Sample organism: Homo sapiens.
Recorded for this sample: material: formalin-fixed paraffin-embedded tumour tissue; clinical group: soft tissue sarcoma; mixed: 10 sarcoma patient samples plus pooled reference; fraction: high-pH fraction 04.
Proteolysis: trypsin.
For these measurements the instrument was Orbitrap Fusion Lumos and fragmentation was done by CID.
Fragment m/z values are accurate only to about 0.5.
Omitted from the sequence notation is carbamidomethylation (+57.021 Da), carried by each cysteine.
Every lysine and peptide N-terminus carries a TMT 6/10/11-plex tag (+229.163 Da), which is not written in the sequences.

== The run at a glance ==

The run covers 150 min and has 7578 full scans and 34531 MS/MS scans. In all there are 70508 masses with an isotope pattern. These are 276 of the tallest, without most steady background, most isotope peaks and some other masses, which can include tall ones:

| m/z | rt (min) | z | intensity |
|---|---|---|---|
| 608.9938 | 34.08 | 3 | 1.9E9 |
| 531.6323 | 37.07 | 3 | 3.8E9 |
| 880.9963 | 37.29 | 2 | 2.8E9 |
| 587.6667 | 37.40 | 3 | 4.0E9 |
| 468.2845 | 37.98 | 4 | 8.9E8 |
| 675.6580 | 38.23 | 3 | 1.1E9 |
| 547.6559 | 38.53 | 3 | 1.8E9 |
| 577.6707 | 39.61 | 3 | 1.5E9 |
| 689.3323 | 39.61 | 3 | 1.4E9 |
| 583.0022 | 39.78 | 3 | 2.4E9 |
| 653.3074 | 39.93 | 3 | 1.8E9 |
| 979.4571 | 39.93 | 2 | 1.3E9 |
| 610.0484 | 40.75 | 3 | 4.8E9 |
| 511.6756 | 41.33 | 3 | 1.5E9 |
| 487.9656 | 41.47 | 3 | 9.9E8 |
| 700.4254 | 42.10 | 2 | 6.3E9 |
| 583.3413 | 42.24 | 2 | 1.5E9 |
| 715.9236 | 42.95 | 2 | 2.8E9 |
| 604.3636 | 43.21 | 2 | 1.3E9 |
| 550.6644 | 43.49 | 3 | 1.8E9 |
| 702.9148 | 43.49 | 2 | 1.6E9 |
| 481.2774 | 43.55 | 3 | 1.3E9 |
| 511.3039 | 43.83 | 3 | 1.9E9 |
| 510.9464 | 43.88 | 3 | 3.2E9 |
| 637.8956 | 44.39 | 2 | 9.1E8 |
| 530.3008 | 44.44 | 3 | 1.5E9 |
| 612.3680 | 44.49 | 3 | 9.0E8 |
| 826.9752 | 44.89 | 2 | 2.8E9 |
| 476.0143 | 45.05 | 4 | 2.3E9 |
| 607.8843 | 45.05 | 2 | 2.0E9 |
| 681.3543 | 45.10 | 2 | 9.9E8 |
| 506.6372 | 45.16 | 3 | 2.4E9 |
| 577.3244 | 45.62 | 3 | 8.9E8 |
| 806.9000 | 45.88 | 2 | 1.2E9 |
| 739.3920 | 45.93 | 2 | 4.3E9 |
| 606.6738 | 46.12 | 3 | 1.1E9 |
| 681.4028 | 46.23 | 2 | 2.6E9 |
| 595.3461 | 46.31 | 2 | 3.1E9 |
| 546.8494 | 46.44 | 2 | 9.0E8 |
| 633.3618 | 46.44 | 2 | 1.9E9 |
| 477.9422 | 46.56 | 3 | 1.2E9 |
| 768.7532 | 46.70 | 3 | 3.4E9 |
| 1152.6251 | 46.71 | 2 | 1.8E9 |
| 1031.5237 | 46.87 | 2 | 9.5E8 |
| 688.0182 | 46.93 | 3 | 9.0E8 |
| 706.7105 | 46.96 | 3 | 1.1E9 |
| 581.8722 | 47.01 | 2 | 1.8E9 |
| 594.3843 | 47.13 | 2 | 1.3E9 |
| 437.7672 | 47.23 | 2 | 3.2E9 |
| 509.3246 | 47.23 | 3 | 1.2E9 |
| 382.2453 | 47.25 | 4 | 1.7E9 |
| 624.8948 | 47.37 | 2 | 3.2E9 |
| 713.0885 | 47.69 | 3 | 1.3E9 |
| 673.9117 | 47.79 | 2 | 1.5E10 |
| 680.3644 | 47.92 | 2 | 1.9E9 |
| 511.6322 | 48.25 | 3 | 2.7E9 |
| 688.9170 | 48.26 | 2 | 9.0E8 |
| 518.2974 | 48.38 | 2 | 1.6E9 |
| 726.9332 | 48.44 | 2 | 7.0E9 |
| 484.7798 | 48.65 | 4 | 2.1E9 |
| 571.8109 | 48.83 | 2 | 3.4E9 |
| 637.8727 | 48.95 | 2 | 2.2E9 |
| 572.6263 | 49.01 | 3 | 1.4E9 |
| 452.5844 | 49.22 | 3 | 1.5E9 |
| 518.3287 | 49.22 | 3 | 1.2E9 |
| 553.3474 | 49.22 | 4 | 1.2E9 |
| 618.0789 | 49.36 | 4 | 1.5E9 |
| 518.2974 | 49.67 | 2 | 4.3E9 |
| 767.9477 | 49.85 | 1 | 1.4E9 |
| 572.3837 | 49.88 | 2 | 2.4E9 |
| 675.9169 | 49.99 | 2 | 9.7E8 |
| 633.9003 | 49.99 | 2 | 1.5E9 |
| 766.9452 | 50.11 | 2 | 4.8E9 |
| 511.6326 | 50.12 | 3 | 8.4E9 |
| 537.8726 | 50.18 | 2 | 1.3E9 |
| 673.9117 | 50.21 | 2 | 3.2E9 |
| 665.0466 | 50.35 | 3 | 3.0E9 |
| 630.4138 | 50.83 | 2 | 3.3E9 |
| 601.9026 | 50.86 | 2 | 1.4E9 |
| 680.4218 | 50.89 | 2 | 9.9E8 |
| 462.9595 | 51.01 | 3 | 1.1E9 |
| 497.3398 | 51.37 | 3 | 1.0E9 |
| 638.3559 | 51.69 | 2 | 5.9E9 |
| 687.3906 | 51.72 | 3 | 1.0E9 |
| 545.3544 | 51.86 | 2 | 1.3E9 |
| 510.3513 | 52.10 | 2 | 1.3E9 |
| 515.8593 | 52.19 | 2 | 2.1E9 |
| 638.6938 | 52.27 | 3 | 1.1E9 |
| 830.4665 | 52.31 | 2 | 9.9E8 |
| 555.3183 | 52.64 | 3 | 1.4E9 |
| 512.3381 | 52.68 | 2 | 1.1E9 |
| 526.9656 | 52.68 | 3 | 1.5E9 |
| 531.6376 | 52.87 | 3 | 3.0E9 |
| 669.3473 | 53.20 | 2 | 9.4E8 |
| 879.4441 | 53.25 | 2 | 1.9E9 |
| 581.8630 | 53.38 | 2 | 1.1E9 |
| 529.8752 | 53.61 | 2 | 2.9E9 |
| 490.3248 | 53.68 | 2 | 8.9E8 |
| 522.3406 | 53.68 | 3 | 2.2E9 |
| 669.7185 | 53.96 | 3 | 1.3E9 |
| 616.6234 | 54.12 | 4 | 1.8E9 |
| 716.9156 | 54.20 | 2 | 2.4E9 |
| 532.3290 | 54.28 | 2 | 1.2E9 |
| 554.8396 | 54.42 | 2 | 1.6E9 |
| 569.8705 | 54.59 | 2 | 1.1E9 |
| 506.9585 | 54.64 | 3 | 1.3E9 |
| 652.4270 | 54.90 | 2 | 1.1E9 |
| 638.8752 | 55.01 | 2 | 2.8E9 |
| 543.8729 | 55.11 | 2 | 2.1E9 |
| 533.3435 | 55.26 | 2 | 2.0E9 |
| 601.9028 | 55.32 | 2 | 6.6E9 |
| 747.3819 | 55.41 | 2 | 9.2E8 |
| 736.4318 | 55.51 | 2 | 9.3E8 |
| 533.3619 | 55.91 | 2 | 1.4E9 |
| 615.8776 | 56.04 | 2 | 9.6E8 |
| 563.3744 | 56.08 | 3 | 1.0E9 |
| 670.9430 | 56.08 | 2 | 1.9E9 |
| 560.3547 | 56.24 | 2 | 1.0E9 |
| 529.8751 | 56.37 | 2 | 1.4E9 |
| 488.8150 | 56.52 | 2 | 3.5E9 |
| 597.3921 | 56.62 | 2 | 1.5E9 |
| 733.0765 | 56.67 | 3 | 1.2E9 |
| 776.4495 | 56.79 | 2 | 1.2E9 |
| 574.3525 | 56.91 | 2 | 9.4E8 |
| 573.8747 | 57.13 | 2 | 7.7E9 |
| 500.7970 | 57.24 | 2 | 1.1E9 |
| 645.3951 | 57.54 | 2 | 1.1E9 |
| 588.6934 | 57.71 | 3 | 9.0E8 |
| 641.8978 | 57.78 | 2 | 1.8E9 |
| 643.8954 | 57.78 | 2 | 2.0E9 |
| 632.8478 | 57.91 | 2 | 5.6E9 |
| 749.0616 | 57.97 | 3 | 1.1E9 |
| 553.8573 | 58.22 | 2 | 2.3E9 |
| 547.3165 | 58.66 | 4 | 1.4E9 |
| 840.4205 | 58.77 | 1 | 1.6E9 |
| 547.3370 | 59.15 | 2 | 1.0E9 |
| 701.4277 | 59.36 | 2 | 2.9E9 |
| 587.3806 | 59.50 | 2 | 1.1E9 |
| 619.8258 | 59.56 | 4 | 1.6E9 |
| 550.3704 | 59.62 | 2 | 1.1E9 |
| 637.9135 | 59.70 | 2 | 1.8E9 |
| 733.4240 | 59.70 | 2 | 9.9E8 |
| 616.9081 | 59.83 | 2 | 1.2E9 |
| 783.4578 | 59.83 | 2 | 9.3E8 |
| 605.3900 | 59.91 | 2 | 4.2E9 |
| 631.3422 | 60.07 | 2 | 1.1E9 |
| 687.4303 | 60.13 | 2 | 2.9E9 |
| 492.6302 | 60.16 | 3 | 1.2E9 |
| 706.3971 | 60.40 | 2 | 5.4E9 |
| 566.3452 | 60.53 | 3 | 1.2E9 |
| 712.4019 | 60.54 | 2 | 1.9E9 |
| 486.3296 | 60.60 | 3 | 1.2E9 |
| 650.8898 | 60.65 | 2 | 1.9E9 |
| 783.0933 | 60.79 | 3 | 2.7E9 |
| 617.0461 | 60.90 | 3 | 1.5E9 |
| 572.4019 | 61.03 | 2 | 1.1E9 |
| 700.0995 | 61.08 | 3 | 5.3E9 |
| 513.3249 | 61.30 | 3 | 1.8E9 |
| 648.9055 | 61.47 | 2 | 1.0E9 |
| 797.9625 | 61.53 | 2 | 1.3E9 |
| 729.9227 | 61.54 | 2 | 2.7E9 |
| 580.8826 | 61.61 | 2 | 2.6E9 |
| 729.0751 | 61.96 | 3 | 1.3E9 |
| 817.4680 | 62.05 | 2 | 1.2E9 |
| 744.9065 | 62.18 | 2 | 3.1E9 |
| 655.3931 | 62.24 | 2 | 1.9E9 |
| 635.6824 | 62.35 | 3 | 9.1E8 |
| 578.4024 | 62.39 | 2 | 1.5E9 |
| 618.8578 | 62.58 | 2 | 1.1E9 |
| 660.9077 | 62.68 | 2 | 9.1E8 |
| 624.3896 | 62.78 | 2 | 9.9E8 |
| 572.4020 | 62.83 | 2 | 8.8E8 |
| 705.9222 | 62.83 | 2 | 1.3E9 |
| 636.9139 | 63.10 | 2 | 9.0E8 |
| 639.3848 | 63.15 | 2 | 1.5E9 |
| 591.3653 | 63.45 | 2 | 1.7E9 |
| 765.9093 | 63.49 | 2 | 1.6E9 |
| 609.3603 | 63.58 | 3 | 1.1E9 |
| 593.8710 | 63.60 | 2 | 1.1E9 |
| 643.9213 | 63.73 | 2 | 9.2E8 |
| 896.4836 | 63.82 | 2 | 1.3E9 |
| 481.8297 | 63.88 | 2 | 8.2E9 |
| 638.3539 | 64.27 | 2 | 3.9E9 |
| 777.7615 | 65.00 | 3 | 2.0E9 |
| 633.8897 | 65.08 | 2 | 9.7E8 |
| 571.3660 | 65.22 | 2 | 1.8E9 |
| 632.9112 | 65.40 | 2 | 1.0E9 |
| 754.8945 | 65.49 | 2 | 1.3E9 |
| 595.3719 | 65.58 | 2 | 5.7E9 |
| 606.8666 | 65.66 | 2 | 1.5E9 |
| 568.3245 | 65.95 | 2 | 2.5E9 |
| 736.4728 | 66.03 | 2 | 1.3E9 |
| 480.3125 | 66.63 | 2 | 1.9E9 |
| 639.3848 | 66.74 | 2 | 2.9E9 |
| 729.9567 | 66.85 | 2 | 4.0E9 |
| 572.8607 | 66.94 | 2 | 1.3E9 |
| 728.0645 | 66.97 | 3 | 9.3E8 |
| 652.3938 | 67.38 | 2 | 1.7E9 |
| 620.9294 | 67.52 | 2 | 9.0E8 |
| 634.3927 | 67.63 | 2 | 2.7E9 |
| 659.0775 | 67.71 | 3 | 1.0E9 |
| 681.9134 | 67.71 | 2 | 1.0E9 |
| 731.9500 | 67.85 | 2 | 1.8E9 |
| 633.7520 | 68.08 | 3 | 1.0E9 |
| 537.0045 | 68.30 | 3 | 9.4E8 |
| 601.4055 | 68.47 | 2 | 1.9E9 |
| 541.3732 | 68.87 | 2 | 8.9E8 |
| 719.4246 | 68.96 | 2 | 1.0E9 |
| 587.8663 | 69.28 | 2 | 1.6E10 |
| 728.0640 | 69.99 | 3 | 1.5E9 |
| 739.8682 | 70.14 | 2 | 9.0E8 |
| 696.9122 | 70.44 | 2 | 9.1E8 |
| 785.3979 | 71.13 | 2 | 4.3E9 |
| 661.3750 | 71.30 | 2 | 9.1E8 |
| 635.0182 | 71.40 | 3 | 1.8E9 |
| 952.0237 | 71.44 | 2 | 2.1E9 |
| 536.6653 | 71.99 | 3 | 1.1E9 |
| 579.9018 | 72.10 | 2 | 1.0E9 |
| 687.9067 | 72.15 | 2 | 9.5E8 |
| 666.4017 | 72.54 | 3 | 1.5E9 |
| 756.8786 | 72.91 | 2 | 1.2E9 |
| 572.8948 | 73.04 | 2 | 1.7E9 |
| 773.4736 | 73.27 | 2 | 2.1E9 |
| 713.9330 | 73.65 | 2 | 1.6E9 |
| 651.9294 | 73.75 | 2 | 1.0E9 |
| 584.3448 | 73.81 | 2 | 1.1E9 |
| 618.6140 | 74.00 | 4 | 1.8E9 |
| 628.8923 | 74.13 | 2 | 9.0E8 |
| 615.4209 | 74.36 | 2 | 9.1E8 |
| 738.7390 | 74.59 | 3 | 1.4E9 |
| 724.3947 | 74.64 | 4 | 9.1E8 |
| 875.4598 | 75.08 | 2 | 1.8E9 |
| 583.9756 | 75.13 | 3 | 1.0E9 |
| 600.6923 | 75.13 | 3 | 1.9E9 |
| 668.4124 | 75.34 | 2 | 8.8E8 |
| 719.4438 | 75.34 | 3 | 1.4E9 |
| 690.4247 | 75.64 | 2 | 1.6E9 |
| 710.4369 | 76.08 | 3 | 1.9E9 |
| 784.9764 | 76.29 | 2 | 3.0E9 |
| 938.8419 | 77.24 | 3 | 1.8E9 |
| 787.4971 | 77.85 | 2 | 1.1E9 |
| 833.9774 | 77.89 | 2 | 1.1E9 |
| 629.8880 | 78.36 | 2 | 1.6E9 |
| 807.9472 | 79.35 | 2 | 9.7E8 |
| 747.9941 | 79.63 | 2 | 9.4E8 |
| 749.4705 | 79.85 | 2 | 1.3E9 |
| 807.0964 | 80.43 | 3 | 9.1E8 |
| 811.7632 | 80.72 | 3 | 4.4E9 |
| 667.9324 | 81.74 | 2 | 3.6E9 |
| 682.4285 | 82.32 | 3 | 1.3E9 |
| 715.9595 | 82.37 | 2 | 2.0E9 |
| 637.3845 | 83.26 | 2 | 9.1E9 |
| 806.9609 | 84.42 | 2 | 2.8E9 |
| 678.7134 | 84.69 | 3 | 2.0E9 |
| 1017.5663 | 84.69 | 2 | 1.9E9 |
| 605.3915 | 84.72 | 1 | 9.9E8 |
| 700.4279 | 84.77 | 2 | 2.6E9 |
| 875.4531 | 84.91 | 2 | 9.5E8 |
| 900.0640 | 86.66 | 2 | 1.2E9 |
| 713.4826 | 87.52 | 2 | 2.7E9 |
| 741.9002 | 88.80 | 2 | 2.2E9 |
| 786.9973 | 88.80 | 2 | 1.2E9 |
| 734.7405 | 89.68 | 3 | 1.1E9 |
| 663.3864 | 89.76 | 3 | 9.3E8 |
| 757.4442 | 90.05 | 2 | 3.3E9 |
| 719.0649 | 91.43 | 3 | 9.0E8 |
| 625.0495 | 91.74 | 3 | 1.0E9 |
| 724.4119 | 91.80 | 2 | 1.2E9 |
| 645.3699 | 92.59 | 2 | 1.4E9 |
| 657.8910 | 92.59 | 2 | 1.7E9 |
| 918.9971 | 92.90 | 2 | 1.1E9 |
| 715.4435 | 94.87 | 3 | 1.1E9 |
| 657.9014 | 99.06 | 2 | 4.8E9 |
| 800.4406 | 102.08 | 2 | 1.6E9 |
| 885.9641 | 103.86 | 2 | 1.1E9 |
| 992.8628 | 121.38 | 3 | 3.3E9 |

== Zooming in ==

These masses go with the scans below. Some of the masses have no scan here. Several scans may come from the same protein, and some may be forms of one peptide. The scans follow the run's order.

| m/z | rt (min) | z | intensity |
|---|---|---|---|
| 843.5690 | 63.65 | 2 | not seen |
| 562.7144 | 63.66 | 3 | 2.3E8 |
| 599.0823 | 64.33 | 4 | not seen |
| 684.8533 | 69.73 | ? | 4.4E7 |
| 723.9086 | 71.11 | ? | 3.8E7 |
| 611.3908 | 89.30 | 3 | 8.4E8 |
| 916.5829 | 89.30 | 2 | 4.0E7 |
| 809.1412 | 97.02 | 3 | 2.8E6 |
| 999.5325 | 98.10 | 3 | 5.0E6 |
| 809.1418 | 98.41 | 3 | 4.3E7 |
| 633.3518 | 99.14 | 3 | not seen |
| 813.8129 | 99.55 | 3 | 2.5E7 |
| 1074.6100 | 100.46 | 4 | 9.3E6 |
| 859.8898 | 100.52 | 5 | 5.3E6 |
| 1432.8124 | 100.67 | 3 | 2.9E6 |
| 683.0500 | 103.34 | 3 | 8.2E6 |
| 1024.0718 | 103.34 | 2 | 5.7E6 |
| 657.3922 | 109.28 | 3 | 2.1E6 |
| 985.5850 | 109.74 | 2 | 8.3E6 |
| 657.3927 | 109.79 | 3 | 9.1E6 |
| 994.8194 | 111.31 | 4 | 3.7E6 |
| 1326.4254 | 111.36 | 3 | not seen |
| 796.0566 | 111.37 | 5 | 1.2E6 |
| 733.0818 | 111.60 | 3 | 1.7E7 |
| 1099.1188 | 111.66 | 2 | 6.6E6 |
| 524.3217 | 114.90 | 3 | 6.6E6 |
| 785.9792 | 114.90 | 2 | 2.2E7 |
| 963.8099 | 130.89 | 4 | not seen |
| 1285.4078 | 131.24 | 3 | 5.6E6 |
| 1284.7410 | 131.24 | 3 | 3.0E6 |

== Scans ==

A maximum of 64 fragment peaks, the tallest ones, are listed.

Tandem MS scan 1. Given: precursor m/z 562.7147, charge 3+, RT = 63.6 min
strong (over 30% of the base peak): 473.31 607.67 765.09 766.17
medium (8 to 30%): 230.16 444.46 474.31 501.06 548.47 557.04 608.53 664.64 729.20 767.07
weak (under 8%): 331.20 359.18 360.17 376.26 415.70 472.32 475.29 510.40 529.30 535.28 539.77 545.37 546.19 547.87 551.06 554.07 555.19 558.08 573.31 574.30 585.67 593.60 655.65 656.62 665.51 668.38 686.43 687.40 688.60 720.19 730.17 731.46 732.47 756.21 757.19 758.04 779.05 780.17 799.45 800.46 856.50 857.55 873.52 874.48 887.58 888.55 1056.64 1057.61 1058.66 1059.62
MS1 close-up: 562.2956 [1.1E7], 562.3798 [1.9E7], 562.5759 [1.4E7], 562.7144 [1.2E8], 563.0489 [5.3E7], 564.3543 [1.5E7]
Likeliest peptide: ELTLLGKPK, probability 99%
Source protein: Transcription factor A, mitochondrial (TFAM, Q00059)
Fragment annotation:
mz,ion
331.20,a1
376.26,y1
415.70,y3++
444.46,y4++
472.32,b2
473.31,y2
474.31,y2 isotope
501.06,y5++
545.37,a3
548.47,y6-H2O++
573.31,b3
574.30,b3 isotope
607.67,b7++ or y7++
664.64,y8++
686.43,b4
687.40,b4 isotope
799.45,b5
800.46,b5 isotope
856.50,b6
857.55,b6 isotope
887.58,y4
888.55,y4 isotope

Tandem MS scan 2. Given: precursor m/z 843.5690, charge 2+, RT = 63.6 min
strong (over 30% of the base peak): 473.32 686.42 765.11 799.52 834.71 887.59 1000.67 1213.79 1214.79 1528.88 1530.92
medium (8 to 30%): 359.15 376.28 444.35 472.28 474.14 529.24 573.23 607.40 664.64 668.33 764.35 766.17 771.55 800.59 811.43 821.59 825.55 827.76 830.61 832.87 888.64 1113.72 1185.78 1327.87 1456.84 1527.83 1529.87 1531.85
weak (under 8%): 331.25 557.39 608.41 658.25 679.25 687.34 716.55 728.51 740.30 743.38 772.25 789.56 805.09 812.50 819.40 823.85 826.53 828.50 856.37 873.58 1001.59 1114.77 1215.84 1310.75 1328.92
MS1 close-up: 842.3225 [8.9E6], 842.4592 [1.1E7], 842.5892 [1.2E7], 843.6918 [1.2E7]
Same neutral mass as scan 1, in a different charge state and at about the same time. Recurring here: scan 1's b3, b4, b5, b6, y1, y2, y4 and y8++.
Likeliest peptide: ELTLLGKPK, probability 99%
Source protein: Transcription factor A, mitochondrial (TFAM, Q00059)
Fragment annotation:
mz,ion
331.25,a1
359.15,b1
376.28,y1
444.35,a2 or y4++
472.28,b2
473.32,y2
474.14,y2 isotope
557.39,y6++
573.23,b3
607.40,b7++
664.64,y8++
668.33,b4-H2O
686.42,b4
687.34,b4 isotope
799.52,b5
800.59,b5 isotope
828.50,a6
830.61,y3
834.71,prec-H2O++
856.37,b6
887.59,y4
888.64,y4 isotope
1000.67,y5
1001.59,y5 isotope
1113.72,y6
1114.77,y6 isotope
1185.78,a7
1213.79,b7
1214.79,y7
1215.84,y7 isotope
1310.75,b8
1327.87,y8
1328.92,y8 isotope

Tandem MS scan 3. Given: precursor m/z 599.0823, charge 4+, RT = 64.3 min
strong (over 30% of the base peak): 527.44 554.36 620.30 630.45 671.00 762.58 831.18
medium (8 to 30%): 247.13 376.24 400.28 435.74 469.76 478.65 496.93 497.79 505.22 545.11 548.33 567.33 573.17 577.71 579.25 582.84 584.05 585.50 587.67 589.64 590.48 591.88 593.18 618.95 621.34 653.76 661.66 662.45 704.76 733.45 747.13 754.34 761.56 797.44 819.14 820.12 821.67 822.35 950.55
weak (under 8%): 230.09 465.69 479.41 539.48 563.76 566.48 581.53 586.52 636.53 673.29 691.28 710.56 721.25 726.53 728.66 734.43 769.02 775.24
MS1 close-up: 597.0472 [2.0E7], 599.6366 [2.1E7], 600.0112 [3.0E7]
Likeliest peptide: YLYLRN(deam)NQIDHIDEK, probability 90% / YLYLRNN(deam)QIDHIDEK, probability 5%
The peaks do not settle the modification site.
Source protein: Lumican (LUM, P51884)
Fragment annotation, taking the likeliest candidate:
mz,ion
376.24,y1
435.74,y5++
469.76,b5++
505.22,y2
527.44,b6++
554.36,b11+++
620.30,y3
621.34,y3 isotope
630.45,b13+++ or y13+++
671.00,y9++
704.76,b9++
728.66,y10++
733.45,y4
734.43,y4 isotope
762.58,b10++
831.18,b11++

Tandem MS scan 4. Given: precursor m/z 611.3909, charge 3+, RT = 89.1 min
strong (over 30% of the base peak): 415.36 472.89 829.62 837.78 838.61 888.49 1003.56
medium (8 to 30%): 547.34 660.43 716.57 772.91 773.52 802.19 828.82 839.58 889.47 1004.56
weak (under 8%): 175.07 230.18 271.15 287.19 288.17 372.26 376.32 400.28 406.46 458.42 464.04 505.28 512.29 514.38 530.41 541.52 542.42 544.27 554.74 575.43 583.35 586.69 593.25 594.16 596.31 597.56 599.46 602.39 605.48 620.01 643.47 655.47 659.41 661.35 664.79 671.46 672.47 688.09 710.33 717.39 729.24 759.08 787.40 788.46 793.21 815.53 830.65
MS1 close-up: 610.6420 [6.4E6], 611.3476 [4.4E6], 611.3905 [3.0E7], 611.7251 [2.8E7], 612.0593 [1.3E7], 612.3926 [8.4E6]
Likeliest peptide: no reliable match

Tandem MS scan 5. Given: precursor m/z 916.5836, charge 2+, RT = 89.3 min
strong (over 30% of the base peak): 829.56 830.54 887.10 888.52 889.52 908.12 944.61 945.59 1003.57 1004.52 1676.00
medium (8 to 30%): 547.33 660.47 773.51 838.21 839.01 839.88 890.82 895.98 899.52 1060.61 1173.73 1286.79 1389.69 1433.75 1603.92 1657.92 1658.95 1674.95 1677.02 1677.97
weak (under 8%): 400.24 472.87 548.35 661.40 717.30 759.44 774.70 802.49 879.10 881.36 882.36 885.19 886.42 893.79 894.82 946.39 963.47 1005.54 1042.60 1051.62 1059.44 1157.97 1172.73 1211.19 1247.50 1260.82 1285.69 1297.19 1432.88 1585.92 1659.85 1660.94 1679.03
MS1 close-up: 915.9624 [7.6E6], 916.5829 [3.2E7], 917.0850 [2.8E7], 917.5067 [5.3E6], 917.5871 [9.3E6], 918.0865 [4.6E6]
Likeliest peptide: GLFIIDDKGILR(me), probability 65% / GLFIIDD(me)KGILR, probability 5%
The peaks do not settle the modification site.
Source protein: Peroxiredoxin-1 (PRDX1, Q06830) (or a close relative), if the peptide is right
Fragment annotation, taking the likeliest candidate:
mz,ion
400.24,b2
472.87,y6++
547.33,b3
548.35,b3 isotope
660.47,b4
773.51,b5
774.70,b5 isotope
829.56,y5
888.52,b6
944.61,y6
1003.57,b7
1042.60,y7-NH3
1172.73,y8
1285.69,y9
1432.88,y10

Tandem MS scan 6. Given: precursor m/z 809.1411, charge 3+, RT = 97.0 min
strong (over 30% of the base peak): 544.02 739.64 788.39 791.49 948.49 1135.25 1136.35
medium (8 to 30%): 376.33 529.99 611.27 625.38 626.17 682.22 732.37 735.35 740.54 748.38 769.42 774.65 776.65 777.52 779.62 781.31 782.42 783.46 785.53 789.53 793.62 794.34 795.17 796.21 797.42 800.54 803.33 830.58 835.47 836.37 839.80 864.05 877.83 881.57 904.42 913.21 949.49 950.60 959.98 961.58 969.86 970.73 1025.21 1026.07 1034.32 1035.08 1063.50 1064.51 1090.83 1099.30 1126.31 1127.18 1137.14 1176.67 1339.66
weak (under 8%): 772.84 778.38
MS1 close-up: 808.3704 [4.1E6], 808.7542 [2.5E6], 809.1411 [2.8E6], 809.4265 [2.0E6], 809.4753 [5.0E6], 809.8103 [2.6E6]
Likeliest peptide: GLKSLEYLDLSFNQIAR, probability 99%
Source protein: Lumican (LUM, P51884)
Fragment annotation:
mz,ion
544.02,b6++
625.38,b7++
682.22,b8++
735.35,y12++
739.64,b9++
748.38,y6
791.49,y13++
796.21,b10++
803.33,prec-H2O+++
830.58,b11-H2O++
835.47,y7
836.37,y7 isotope
839.80,b11++
913.21,b12++
948.49,y8
949.49,y8 isotope
1025.21,b14-H2O++
1034.32,b14++
1063.50,y9
1064.51,y9 isotope
1090.83,b15++
1126.31,b16++
1176.67,y10
1339.66,y11

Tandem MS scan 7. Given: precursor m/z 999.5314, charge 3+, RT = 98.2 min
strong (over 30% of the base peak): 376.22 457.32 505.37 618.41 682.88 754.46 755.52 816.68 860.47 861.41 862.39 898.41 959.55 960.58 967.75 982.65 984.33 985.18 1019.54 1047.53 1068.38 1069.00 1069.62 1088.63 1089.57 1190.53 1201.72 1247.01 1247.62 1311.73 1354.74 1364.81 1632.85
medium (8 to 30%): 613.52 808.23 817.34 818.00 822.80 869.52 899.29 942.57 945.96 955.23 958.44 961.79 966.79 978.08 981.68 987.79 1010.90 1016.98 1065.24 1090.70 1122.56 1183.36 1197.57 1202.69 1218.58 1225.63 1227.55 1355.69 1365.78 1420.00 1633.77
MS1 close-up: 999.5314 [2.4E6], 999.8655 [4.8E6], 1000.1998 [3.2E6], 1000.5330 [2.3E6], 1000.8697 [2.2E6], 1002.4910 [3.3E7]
Likeliest peptide: NIPTVN(deam)ENLEN(deam)YYLEVNQLEK, probability 40% / NIPTVN(deam)EN(deam)LENYYLEVNQLEK, probability 30% / N(deam)IPTVNENLEN(deam)YYLEVNQLEK, probability 10% / N(deam)IPTVNEN(deam)LENYYLEVNQLEK, probability 5%
The peaks do not settle the modification site.
Source protein: Lumican (LUM, P51884)
Fragment annotation, taking the likeliest candidate:
mz,ion
376.22,y1
457.32,b2
505.37,y2
613.52,b9++
618.41,y3
682.88,y9++
754.46,b5
817.34,b12++
860.47,y5
869.52,b6
898.41,b13++
942.57,y6-NH3
945.96,b14-H2O++
955.23,b14++
959.55,y6
1019.54,b15++
1069.00,b16++
1088.63,y7
1190.53,b18++
1201.72,y8
1202.69,y8 isotope
1225.63,b9
1247.01,b19++
1354.74,b10
1355.69,b10 isotope
1364.81,y9
1365.78,y9 isotope
1632.85,b12
1633.77,b12 isotope

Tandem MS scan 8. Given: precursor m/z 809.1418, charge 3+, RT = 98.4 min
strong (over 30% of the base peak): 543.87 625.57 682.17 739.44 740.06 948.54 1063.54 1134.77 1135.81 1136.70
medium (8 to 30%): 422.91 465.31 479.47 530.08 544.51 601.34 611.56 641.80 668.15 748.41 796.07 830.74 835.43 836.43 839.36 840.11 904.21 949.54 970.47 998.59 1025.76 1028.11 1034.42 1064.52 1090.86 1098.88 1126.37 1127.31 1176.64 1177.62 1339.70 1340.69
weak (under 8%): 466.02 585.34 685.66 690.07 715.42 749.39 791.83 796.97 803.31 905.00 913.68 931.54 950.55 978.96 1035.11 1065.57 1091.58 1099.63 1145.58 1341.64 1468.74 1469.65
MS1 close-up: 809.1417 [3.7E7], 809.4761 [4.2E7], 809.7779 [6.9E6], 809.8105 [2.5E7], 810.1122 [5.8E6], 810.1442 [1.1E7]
The same precursor as scan 6. The peaks in common include scan 6's b15++, b16++, y6, y7, y8, y9, y10 and y11.
Likeliest peptide: GLKSLEYLDLSFNQIAR, probability 99%
Source protein: Lumican (LUM, P51884)
Fragment annotation:
mz,ion
422.91,b4++
479.47,b5++
543.87,b6++
601.34,y5
625.57,b7++
682.17,b8++
739.44,b9++
748.41,y6
749.39,y6 isotope
796.07,b10++
803.31,prec-H2O+++
835.43,y7
836.43,y7 isotope
839.36,b11++
904.21,b12-H2O++
931.54,y8-NH3
948.54,y8
949.54,y8 isotope
970.47,b13++
1034.42,b14++
1063.54,y9
1064.52,y9 isotope
1090.86,b15++
1126.37,b16++
1176.64,y10
1177.62,y10 isotope
1339.70,y11
1340.69,y11 isotope
1468.74,y12
1469.65,y12 isotope

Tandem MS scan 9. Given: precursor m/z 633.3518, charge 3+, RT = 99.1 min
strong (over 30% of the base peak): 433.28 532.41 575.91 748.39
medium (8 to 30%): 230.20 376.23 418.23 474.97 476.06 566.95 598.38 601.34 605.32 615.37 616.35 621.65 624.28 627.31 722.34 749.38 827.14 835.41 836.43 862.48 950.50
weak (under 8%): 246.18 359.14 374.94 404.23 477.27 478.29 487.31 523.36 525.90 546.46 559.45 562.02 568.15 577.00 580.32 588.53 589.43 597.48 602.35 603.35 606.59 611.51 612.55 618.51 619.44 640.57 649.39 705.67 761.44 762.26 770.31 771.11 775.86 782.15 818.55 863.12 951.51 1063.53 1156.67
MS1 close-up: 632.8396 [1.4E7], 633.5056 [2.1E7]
Against scan 6, the neutral mass is about 527.37 Da lighter. Shared peaks include that scan's y6. Shifted by that mass, divided by the ion's charge: scan 6's b11++ to 575.91 (b8++ here), b12++ to 649.39 (b9++ here), b15++ to 827.14 (b12++ here), b16++ to 862.48 (b13++ here).
Likeliest peptide: SLEYLDLSFNQIAR, probability 99%
Source protein: Lumican (LUM, P51884)
Fragment annotation:
mz,ion
246.18,y2
359.14,y3
418.23,y7++
474.97,y8++
487.31,y4
532.41,y9++ or b7++
559.45,b3
566.95,b8-H2O++
575.91,b8++
601.34,y5
602.35,y5 isotope
627.31,prec-H2O+++
649.39,b9++
722.34,b4
748.39,y6
749.38,y6 isotope
761.44,b11-H2O++
827.14,b12++
835.41,y7 or b5
862.48,b13++
950.50,b6
951.51,b6 isotope

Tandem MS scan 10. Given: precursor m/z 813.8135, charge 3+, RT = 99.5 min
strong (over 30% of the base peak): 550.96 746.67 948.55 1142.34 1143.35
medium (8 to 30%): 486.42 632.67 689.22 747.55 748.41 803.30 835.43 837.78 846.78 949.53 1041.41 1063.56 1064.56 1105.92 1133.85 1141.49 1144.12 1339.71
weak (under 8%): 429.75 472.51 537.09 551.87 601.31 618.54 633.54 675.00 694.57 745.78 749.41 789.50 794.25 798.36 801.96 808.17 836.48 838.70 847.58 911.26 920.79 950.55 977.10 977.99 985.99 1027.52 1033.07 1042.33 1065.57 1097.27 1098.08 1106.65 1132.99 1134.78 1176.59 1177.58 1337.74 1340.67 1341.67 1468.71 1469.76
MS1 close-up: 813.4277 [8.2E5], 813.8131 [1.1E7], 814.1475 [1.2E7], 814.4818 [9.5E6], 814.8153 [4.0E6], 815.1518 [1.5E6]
Likeliest peptide: no reliable match

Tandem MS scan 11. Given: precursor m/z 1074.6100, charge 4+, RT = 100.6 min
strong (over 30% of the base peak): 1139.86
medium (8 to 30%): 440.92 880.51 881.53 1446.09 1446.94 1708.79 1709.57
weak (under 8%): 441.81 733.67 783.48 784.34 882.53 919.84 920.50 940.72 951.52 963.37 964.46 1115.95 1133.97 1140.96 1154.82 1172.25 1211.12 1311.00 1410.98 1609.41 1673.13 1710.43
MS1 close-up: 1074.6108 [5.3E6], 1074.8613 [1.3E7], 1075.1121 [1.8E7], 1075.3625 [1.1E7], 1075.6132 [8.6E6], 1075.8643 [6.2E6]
Likeliest peptide: YRLPPGVDPAAVTSALSPEGVLSIQAAPASAQAPPPAAAK, probability 90%
Source protein: Heat shock protein beta-6 (HSPB6, O14558)
Fragment annotation:
mz,ion
440.92,y7++
783.48,y6
880.51,y7
881.53,y7 isotope
919.84,b16++
963.37,b17++
1446.09,b27++
1708.79,b33++

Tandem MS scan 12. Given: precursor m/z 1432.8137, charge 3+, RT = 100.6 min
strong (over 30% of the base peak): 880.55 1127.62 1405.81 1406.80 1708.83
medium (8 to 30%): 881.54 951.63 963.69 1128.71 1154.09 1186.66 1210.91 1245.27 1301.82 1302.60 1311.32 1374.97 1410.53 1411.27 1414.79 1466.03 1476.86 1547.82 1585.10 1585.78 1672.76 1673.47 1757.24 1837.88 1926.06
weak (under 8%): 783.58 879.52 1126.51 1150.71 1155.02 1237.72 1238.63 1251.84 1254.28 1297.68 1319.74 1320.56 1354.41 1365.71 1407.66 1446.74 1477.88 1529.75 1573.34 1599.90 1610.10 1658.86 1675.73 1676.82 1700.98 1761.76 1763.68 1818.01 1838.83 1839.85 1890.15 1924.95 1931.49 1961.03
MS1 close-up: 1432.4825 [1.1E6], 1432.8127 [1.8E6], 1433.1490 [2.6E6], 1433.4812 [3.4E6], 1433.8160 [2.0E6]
Likeliest peptide: YRLPPGVDPAAVTSALSPEGVLSIQAAPASAQAPPPAAAK picked at isotope +1, probability 80% / YRLPPGVDPAAVTSALSPEGVLSIQ(deam)AAPASAQAPPPAAAK, probability 10%
Either deamidation, or the instrument picked a heavier isotope.
Source protein: Heat shock protein beta-6 (HSPB6, O14558)
Fragment annotation, taking the likeliest candidate:
mz,ion
783.58,y6
880.55,y7
881.54,y7 isotope
951.63,y8
1127.62,b8
1128.71,b8 isotope
1150.71,y10
1154.09,b21++
1186.66,y23++
1210.91,b22++
1237.72,y11
1238.63,y11 isotope
1245.27,b23-H2O++
1254.28,b23++
1301.82,b24-H2O++ or y39+++
1374.97,b25++
1405.81,y13
1406.80,y13 isotope
1410.53,b26++
1476.86,y14
1477.88,y14 isotope
1547.82,y15
1573.34,b30++
1585.10,y32++
1599.90,b31-H2O++
1658.86,y16-NH3
1672.76,b32++
1708.83,b33++
1757.24,b34++
1961.03,b39++

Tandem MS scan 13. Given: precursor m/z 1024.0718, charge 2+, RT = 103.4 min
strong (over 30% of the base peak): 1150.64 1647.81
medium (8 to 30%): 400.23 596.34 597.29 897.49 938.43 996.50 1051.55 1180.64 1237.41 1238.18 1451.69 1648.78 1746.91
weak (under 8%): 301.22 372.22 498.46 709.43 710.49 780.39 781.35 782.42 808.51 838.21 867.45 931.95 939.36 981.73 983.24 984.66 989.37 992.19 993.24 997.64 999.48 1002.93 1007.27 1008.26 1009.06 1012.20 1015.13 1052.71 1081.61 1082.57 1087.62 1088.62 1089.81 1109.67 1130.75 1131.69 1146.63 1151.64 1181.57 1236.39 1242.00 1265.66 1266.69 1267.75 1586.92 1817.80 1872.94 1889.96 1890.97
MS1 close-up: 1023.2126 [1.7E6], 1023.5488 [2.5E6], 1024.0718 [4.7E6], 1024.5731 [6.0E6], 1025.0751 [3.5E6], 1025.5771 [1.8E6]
Likeliest peptide: AVPVWDVLASGYVSGAAR, probability 99%
Source protein: Epiplakin (EPPK1, P58107)
Fragment annotation:
mz,ion
301.22,b1
372.22,a2
400.23,b2
596.34,b4
780.39,y8
781.35,y8 isotope
782.42,b5
867.45,y9
897.49,b6
938.43,y10
939.36,y10 isotope
996.50,b7
997.64,b7 isotope
1015.13,prec-H2O++
1051.55,y11
1052.71,y11 isotope
1081.61,a8
1109.67,b8
1150.64,y12
1151.64,y12 isotope
1180.64,b9
1181.57,b9 isotope
1265.66,y13
1266.69,y13 isotope
1267.75,b10
1451.69,y14
1586.92,b13
1647.81,y16
1648.78,y16 isotope
1746.91,y17
1872.94,b17

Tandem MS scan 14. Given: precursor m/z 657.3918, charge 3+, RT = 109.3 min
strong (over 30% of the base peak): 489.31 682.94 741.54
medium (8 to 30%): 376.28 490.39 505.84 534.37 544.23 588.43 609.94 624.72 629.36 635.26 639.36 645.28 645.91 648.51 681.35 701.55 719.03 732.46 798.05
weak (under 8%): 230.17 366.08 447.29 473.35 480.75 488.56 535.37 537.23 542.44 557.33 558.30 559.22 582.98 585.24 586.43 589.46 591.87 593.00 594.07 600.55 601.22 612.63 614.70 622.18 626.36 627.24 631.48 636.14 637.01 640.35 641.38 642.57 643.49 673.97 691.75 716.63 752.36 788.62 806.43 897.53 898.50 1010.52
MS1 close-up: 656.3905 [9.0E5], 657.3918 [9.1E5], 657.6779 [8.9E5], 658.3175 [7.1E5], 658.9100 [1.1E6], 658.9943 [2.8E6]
Likeliest peptide: YPYLMLGDSLVLK, probability 99%
Source protein: Protein O-glucosyltransferase 3 (POGLUT3, Q7Z4H8)
Fragment annotation:
mz,ion
376.28,y1
489.31,y2
505.84,b6++
534.37,b7++
588.43,y3
589.46,y3 isotope
591.87,b8++
635.26,b9++ or b3-H2O
682.94,b10-H2O++
701.55,y4
788.62,y5
798.05,b12++
897.53,b5
898.50,b5 isotope
1010.52,b6

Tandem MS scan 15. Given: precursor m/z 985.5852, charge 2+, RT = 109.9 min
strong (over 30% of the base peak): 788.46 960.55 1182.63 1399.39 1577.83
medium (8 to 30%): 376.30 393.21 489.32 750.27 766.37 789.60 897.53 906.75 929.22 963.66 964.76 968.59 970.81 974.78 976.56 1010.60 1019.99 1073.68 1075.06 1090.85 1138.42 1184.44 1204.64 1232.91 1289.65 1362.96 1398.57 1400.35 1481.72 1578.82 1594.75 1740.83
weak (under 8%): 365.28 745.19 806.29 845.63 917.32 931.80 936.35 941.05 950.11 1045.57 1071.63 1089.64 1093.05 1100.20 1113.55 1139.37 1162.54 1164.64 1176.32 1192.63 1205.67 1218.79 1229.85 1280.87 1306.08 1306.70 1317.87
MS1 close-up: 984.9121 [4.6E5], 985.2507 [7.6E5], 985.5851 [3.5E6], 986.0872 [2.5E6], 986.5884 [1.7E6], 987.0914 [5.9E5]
The same neutral mass as scan 14, at another charge. Recurring here: scan 14's b5, b6, y1, y2 and y5.
Likeliest peptide: YPYLMLGDSLVLK, probability 99%
Source protein: Protein O-glucosyltransferase 3 (POGLUT3, Q7Z4H8)
Fragment annotation:
mz,ion
365.28,a1
376.30,y1
393.21,b1
489.32,y2
766.37,b4
788.46,y5
897.53,b5
960.55,y7
976.56,prec-H2O++
1010.60,b6
1073.68,y8
1164.64,b8-H2O
1182.63,b8
1204.64,y9
1205.67,y9 isotope
1317.87,y10
1481.72,b11
1577.83,y12
1578.82,y12 isotope
1594.75,b12

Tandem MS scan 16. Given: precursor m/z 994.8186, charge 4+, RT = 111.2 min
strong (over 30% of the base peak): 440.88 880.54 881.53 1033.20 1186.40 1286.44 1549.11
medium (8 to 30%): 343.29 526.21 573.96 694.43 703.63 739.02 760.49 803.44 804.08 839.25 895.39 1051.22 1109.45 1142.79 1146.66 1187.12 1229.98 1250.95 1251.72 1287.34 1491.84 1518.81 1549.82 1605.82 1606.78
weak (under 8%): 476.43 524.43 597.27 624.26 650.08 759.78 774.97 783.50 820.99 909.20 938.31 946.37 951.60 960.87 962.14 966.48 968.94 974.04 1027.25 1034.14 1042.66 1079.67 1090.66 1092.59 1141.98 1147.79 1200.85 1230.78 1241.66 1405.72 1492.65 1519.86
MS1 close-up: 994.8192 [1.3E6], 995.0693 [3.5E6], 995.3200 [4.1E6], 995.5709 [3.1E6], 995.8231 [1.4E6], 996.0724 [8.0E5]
Against scan 11, this peptide measures about 319.17 Da lighter. Recurring here: scan 11's y6, y7 and y7++. Shifted by that mass, divided by the ion's charge: that scan's b17++ to 803.44 (b15++ here), b33++ to 1549.11 (b31++ here).
Likeliest peptide: LPPGVDPAAVTSALSPEGVLSIQAAPASAQAPPPAAAK, probability 90%
Source protein: Heat shock protein beta-6 (HSPB6, O14558)
Fragment annotation:
mz,ion
343.29,b1
440.88,y7++
476.43,y8++
573.96,b10++
703.63,y13++ or b13++
739.02,y14++
783.50,y6
803.44,b15++
880.54,y7
881.53,y7 isotope
895.39,y17++
951.60,y8
1051.22,b20++
1079.67,y9
1146.66,b10
1147.79,b10 isotope
1186.40,y23++
1229.98,y24++
1241.66,b24-H2O++
1250.95,b24++
1286.44,y25++ or b25++
1491.84,y30-H2O++
1518.81,b14
1519.86,b14 isotope
1549.11,b31++
1605.82,b15
1606.78,b15 isotope

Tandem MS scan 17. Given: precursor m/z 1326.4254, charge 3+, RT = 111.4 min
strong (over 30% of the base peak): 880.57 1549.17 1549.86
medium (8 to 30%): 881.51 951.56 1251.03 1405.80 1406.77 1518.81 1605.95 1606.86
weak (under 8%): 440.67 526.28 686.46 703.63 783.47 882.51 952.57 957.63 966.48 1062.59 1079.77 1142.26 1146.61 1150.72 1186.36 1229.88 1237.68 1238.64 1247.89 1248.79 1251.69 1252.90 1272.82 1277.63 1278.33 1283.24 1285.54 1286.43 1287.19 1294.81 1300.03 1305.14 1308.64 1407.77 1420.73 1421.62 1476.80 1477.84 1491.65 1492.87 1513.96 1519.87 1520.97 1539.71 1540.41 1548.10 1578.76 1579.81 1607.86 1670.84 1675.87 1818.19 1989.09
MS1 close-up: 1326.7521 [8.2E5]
Likeliest peptide: LPPGVDPAAVTSALSPEGVLSIQAAPASAQAPPPAAAK picked at isotope +1, probability 99%
Source protein: Heat shock protein beta-6 (HSPB6, O14558)
Fragment annotation:
mz,ion
686.46,y5
783.47,y6
880.57,y7
881.51,y7 isotope
951.56,y8
952.57,y8 isotope
1079.77,y9
1142.26,b22-H2O++
1146.61,b10
1150.72,y10
1186.36,y23++
1237.68,y11
1238.64,y11 isotope
1251.03,b24++
1405.80,y13 or b13
1476.80,y14
1477.84,y14 isotope
1518.81,b14
1519.87,b14 isotope
1549.17,b31++
1605.95,b15
1606.86,b15 isotope
1675.87,y16
1989.09,y19

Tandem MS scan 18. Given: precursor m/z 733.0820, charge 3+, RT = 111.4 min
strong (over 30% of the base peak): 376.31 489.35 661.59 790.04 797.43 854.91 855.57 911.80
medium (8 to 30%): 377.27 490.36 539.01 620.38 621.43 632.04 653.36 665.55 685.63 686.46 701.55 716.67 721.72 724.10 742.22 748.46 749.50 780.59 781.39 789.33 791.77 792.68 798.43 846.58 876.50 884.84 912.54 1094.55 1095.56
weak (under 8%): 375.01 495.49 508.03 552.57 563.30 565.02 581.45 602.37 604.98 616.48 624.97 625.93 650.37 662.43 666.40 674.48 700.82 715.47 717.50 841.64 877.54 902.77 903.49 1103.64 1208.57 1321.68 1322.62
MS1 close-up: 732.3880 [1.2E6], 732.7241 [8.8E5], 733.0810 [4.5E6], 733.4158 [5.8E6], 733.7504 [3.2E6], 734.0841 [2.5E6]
Likeliest peptide: DFASFPSINLQQMLK, probability 99%
Source protein: Protein O-glucosyltransferase 3 (POGLUT3, Q7Z4H8)
Fragment annotation:
mz,ion
376.31,y1
377.27,y1 isotope
489.35,y2
490.36,y2 isotope
495.49,y6++
539.01,b8-H2O++
552.57,y7++
563.30,b3
602.37,y3-H2O
604.98,b9++
620.38,y3
621.43,y3 isotope
650.37,b4
661.59,b10++
700.82,y10++
748.46,y4
749.50,y4 isotope
780.59,b12-H2O++
789.33,b12++
797.43,b5
798.43,b5 isotope
854.91,b13++
876.50,y5
877.54,y5 isotope
911.80,b14++
1094.55,b8
1095.56,b8 isotope
1103.64,y7
1208.57,b9
1321.68,b10
1322.62,b10 isotope

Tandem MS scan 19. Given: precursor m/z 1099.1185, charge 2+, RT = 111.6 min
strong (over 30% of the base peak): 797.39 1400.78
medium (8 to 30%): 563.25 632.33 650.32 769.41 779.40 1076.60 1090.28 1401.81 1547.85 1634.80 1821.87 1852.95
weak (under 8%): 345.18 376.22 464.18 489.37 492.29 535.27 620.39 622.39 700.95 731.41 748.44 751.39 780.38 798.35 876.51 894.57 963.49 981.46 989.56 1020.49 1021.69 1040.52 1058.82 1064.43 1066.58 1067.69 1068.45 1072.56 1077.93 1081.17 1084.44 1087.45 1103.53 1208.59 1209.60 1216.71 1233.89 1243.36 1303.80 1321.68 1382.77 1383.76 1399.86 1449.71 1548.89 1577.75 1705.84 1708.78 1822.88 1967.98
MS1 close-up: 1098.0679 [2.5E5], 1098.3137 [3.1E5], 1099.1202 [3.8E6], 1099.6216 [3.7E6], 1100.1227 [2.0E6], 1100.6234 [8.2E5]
The same neutral mass as scan 18, at another charge and at about the same time. Shared peaks include scan 18's b9, b10, y1, y2, y3, y4, y7 and y10++.
Likeliest peptide: DFASFPSINLQQMLK, probability 99%
Source protein: Protein O-glucosyltransferase 3 (POGLUT3, Q7Z4H8)
Fragment annotation:
mz,ion
345.18,b1
376.22,y1
464.18,a2
489.37,y2
492.29,b2
535.27,a3
563.25,b3
620.39,y3
622.39,a4
632.33,b4-H2O
650.32,b4
700.95,y10++
731.41,y4-NH3
748.44,y4
769.41,a5
779.40,b5-H2O
797.39,b5
798.35,b5 isotope
894.57,b6
963.49,b7-H2O
981.46,b7
989.56,y6
1066.58,a8
1076.60,b8-H2O
1090.28,prec-H2O++
1103.53,y7
1208.59,b9
1209.60,b9 isotope
1216.71,y8
1321.68,b10
1382.77,y10-H2O
1383.76,y10-NH3
1400.78,y10
1401.81,y10 isotope
1449.71,b11
1547.85,y11
1548.89,y11 isotope
1577.75,b12
1634.80,y12
1705.84,y13
1708.78,b13
1821.87,b14
1822.88,b14 isotope
1852.95,y14

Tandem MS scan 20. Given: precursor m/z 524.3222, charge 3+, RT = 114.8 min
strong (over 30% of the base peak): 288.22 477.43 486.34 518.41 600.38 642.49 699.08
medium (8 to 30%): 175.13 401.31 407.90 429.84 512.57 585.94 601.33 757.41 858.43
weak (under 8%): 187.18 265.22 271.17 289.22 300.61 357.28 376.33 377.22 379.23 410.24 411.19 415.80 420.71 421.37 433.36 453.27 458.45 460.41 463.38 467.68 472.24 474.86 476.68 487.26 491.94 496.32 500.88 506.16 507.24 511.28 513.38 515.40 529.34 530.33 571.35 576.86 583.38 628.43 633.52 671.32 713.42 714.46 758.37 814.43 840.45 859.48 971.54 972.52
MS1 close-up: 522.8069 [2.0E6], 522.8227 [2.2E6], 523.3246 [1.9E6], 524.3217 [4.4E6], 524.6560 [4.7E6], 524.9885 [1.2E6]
Likeliest peptide: DLLGETLAQLIR, probability 99%
Source protein: Glutathione hydrolase 5 proenzyme (GGT5, P36269)
Fragment annotation:
mz,ion
175.13,y1
288.22,y2
357.28,y6++
401.31,y3
407.90,y7++
420.71,b6-H2O++
429.84,b6++
472.24,y8++
477.43,b7-H2O++
486.34,b7++
518.41,prec-H2O+++
529.34,y4
530.33,y4 isotope
571.35,b3
583.38,y5-NH3
585.94,b9++
600.38,y5
601.33,y5 isotope
628.43,b4
633.52,b10-H2O++
642.49,b10++
699.08,b11++
713.42,y6
714.46,y6 isotope
757.41,b5
758.37,b5 isotope
814.43,y7
840.45,b6-H2O
858.43,b6
859.48,b6 isotope
971.54,b7
972.52,b7 isotope

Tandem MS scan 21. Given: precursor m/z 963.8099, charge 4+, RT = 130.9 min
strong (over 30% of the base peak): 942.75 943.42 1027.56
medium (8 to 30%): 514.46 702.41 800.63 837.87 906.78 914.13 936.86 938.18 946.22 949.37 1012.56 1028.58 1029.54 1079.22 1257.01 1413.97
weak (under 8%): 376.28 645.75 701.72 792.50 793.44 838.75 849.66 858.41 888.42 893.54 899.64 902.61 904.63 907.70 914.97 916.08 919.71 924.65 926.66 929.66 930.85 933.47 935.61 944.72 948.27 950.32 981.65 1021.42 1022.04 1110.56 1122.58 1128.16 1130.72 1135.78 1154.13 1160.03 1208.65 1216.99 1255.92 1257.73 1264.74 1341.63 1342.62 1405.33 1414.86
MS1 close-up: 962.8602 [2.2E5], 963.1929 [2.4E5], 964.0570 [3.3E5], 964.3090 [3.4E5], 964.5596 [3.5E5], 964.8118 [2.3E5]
Likeliest peptide: unknown

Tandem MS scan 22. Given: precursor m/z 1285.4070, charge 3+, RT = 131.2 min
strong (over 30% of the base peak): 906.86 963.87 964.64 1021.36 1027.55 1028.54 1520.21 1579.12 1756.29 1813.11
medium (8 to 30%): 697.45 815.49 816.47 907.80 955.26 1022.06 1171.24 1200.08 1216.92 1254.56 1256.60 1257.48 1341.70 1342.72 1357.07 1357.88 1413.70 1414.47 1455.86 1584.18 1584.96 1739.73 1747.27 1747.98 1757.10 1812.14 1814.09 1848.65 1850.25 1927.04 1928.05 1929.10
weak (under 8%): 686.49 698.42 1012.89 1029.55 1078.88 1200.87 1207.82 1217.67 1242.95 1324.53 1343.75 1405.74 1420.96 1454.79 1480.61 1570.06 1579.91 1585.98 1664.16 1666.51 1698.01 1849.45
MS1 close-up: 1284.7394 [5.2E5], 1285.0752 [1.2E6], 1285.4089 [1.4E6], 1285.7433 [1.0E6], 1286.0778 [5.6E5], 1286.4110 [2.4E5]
Likeliest peptide: LPSGLPVSLLTLYLDNN(deam)KISNIPDEYFK picked at isotope +2, probability 55% / LPSGLPVSLLTLYLDN(deam)NKISNIPDEYFK picked at isotope +2, probability 35%
Source protein: Lumican (LUM, P51884)
Fragment annotation, taking the likeliest candidate:
mz,ion
686.49,y3
697.45,b5
698.42,b5 isotope
815.49,y4
816.47,y4 isotope
906.86,b15++
963.87,b16++
1021.36,b17++
1027.55,y6
1078.88,y14++
1200.08,b18++
1207.82,y16-H2O++
1216.92,y16++
1254.56,y8
1256.60,b19++
1341.70,y9
1342.72,y9 isotope
1357.07,b21++
1413.70,b22++
1420.96,b12
1454.79,y10
1480.61,y21++
1584.18,b25++
1698.01,y26-H2O++
1812.14,y11 or b15
1927.04,y12
1928.05,y12 isotope

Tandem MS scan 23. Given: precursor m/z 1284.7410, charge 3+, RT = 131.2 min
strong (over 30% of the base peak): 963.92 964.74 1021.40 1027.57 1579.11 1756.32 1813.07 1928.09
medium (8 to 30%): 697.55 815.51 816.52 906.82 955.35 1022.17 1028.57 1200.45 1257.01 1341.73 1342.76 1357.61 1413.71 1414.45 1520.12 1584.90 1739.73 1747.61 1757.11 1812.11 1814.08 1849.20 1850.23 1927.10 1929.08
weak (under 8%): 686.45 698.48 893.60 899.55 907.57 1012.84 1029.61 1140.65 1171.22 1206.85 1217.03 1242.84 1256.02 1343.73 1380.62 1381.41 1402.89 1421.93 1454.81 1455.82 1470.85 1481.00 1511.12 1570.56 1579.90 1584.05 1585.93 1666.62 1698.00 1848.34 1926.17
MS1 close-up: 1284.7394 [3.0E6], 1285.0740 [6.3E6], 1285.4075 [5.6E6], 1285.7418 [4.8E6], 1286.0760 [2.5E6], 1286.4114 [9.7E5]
Likeliest peptide: LPSGLPVSLLTLYLDNNKISN(deam)IPDEYFK, probability 35% / LPSGLPVSLLTLYLDNN(deam)KISNIPDEYFK, probability 30% / LPSGLPVSLLTLYLDN(deam)NKISNIPDEYFK, probability 25%
The peaks do not settle the modification site.
Source protein: Lumican (LUM, P51884)
Fragment annotation, taking the likeliest candidate:
mz,ion
686.45,y3
697.55,b5
698.48,b5 isotope
815.51,y4
816.52,y4 isotope
893.60,b7
906.82,b15++
963.92,b16++
1027.57,y6
1028.57,y6 isotope
1140.65,y7
1206.85,b10
1256.02,b19++
1342.76,y9
1343.73,y9 isotope
1402.89,b12-H2O
1413.71,b22++
1584.05,b13
1698.00,y26-H2O++
1812.11,b15
1813.07,y11
1814.08,y11 isotope
1926.17,b16
1927.10,y12

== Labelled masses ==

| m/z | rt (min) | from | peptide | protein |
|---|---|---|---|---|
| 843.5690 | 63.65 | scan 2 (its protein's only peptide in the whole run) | ELTLLGKPK | TFAM (rests on one peptide) |
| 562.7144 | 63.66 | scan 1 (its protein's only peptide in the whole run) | ELTLLGKPK | TFAM (rests on one peptide) |
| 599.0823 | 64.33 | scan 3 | YLYLRN(deam)NQIDHIDEK (site uncertain) | LUM |
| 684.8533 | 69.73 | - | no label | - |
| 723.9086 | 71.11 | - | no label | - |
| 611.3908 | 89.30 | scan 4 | no label | - |
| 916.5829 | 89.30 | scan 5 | GLFIIDDKGILR(me) (uncertain) | PRDX1 (or a close relative), if the peptide is right |
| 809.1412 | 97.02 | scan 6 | GLKSLEYLDLSFNQIAR | LUM |
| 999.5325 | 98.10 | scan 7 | NIPTVN(deam)ENLEN(deam)YYLEVNQLEK (site uncertain) | LUM |
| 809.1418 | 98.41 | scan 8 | GLKSLEYLDLSFNQIAR | LUM |
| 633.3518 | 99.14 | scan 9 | SLEYLDLSFNQIAR | LUM |
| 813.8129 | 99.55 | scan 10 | no label | - |
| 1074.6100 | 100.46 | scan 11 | YRLPPGVDPAAVTSALSPEGVLSIQAAPASAQAPPPAAAK | HSPB6 |
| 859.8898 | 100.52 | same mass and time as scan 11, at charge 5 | YRLPPGVDPAAVTSALSPEGVLSIQAAPASAQAPPPAAAK | HSPB6 |
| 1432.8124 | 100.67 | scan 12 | YRLPPGVDPAAVTSALSPEGVLSIQAAPASAQAPPPAAAK picked at isotope +1 (uncertain) | HSPB6 |
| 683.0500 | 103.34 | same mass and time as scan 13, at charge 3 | AVPVWDVLASGYVSGAAR | EPPK1 |
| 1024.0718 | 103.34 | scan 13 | AVPVWDVLASGYVSGAAR | EPPK1 |
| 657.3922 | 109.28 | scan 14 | YPYLMLGDSLVLK | POGLUT3 |
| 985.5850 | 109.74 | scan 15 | YPYLMLGDSLVLK | POGLUT3 |
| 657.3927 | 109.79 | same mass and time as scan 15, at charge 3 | YPYLMLGDSLVLK | POGLUT3 |
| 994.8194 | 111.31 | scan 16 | LPPGVDPAAVTSALSPEGVLSIQAAPASAQAPPPAAAK | HSPB6 |
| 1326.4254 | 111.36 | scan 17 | LPPGVDPAAVTSALSPEGVLSIQAAPASAQAPPPAAAK picked at isotope +1 | HSPB6 |
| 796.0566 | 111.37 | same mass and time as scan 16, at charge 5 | LPPGVDPAAVTSALSPEGVLSIQAAPASAQAPPPAAAK | HSPB6 |
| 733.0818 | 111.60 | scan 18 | DFASFPSINLQQMLK | POGLUT3 |
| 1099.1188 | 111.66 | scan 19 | DFASFPSINLQQMLK | POGLUT3 |
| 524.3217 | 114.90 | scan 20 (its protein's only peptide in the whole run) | DLLGETLAQLIR | GGT5 (rests on one peptide) |
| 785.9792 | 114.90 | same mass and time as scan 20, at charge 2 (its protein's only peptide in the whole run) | DLLGETLAQLIR | GGT5 (rests on one peptide) |
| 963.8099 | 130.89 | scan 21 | no label | - |
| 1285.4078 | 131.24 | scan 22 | LPSGLPVSLLTLYLDNN(deam)KISNIPDEYFK picked at isotope +2 (uncertain) | LUM |
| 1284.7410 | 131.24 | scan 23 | LPSGLPVSLLTLYLDNNKISN(deam)IPDEYFK (site uncertain) | LUM |

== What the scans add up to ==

- Scans 3, 6, 7, 8, 9, 22 and 23: 5 peptides of Lumican (LUM, P51884). These scans cover residues 70-84, 182-226 and 268-288 of its 338 residues.
- Scans 11, 12, 16 and 17: 2 peptides of Heat shock protein beta-6 (HSPB6, O14558). These scans cover residues 121-160 of its 160 residues.
- Scans 14, 15, 18 and 19: 2 peptides of Protein O-glucosyltransferase 3 (POGLUT3, Q7Z4H8). These scans cover residues 166-180 and 382-394 of its 507 residues.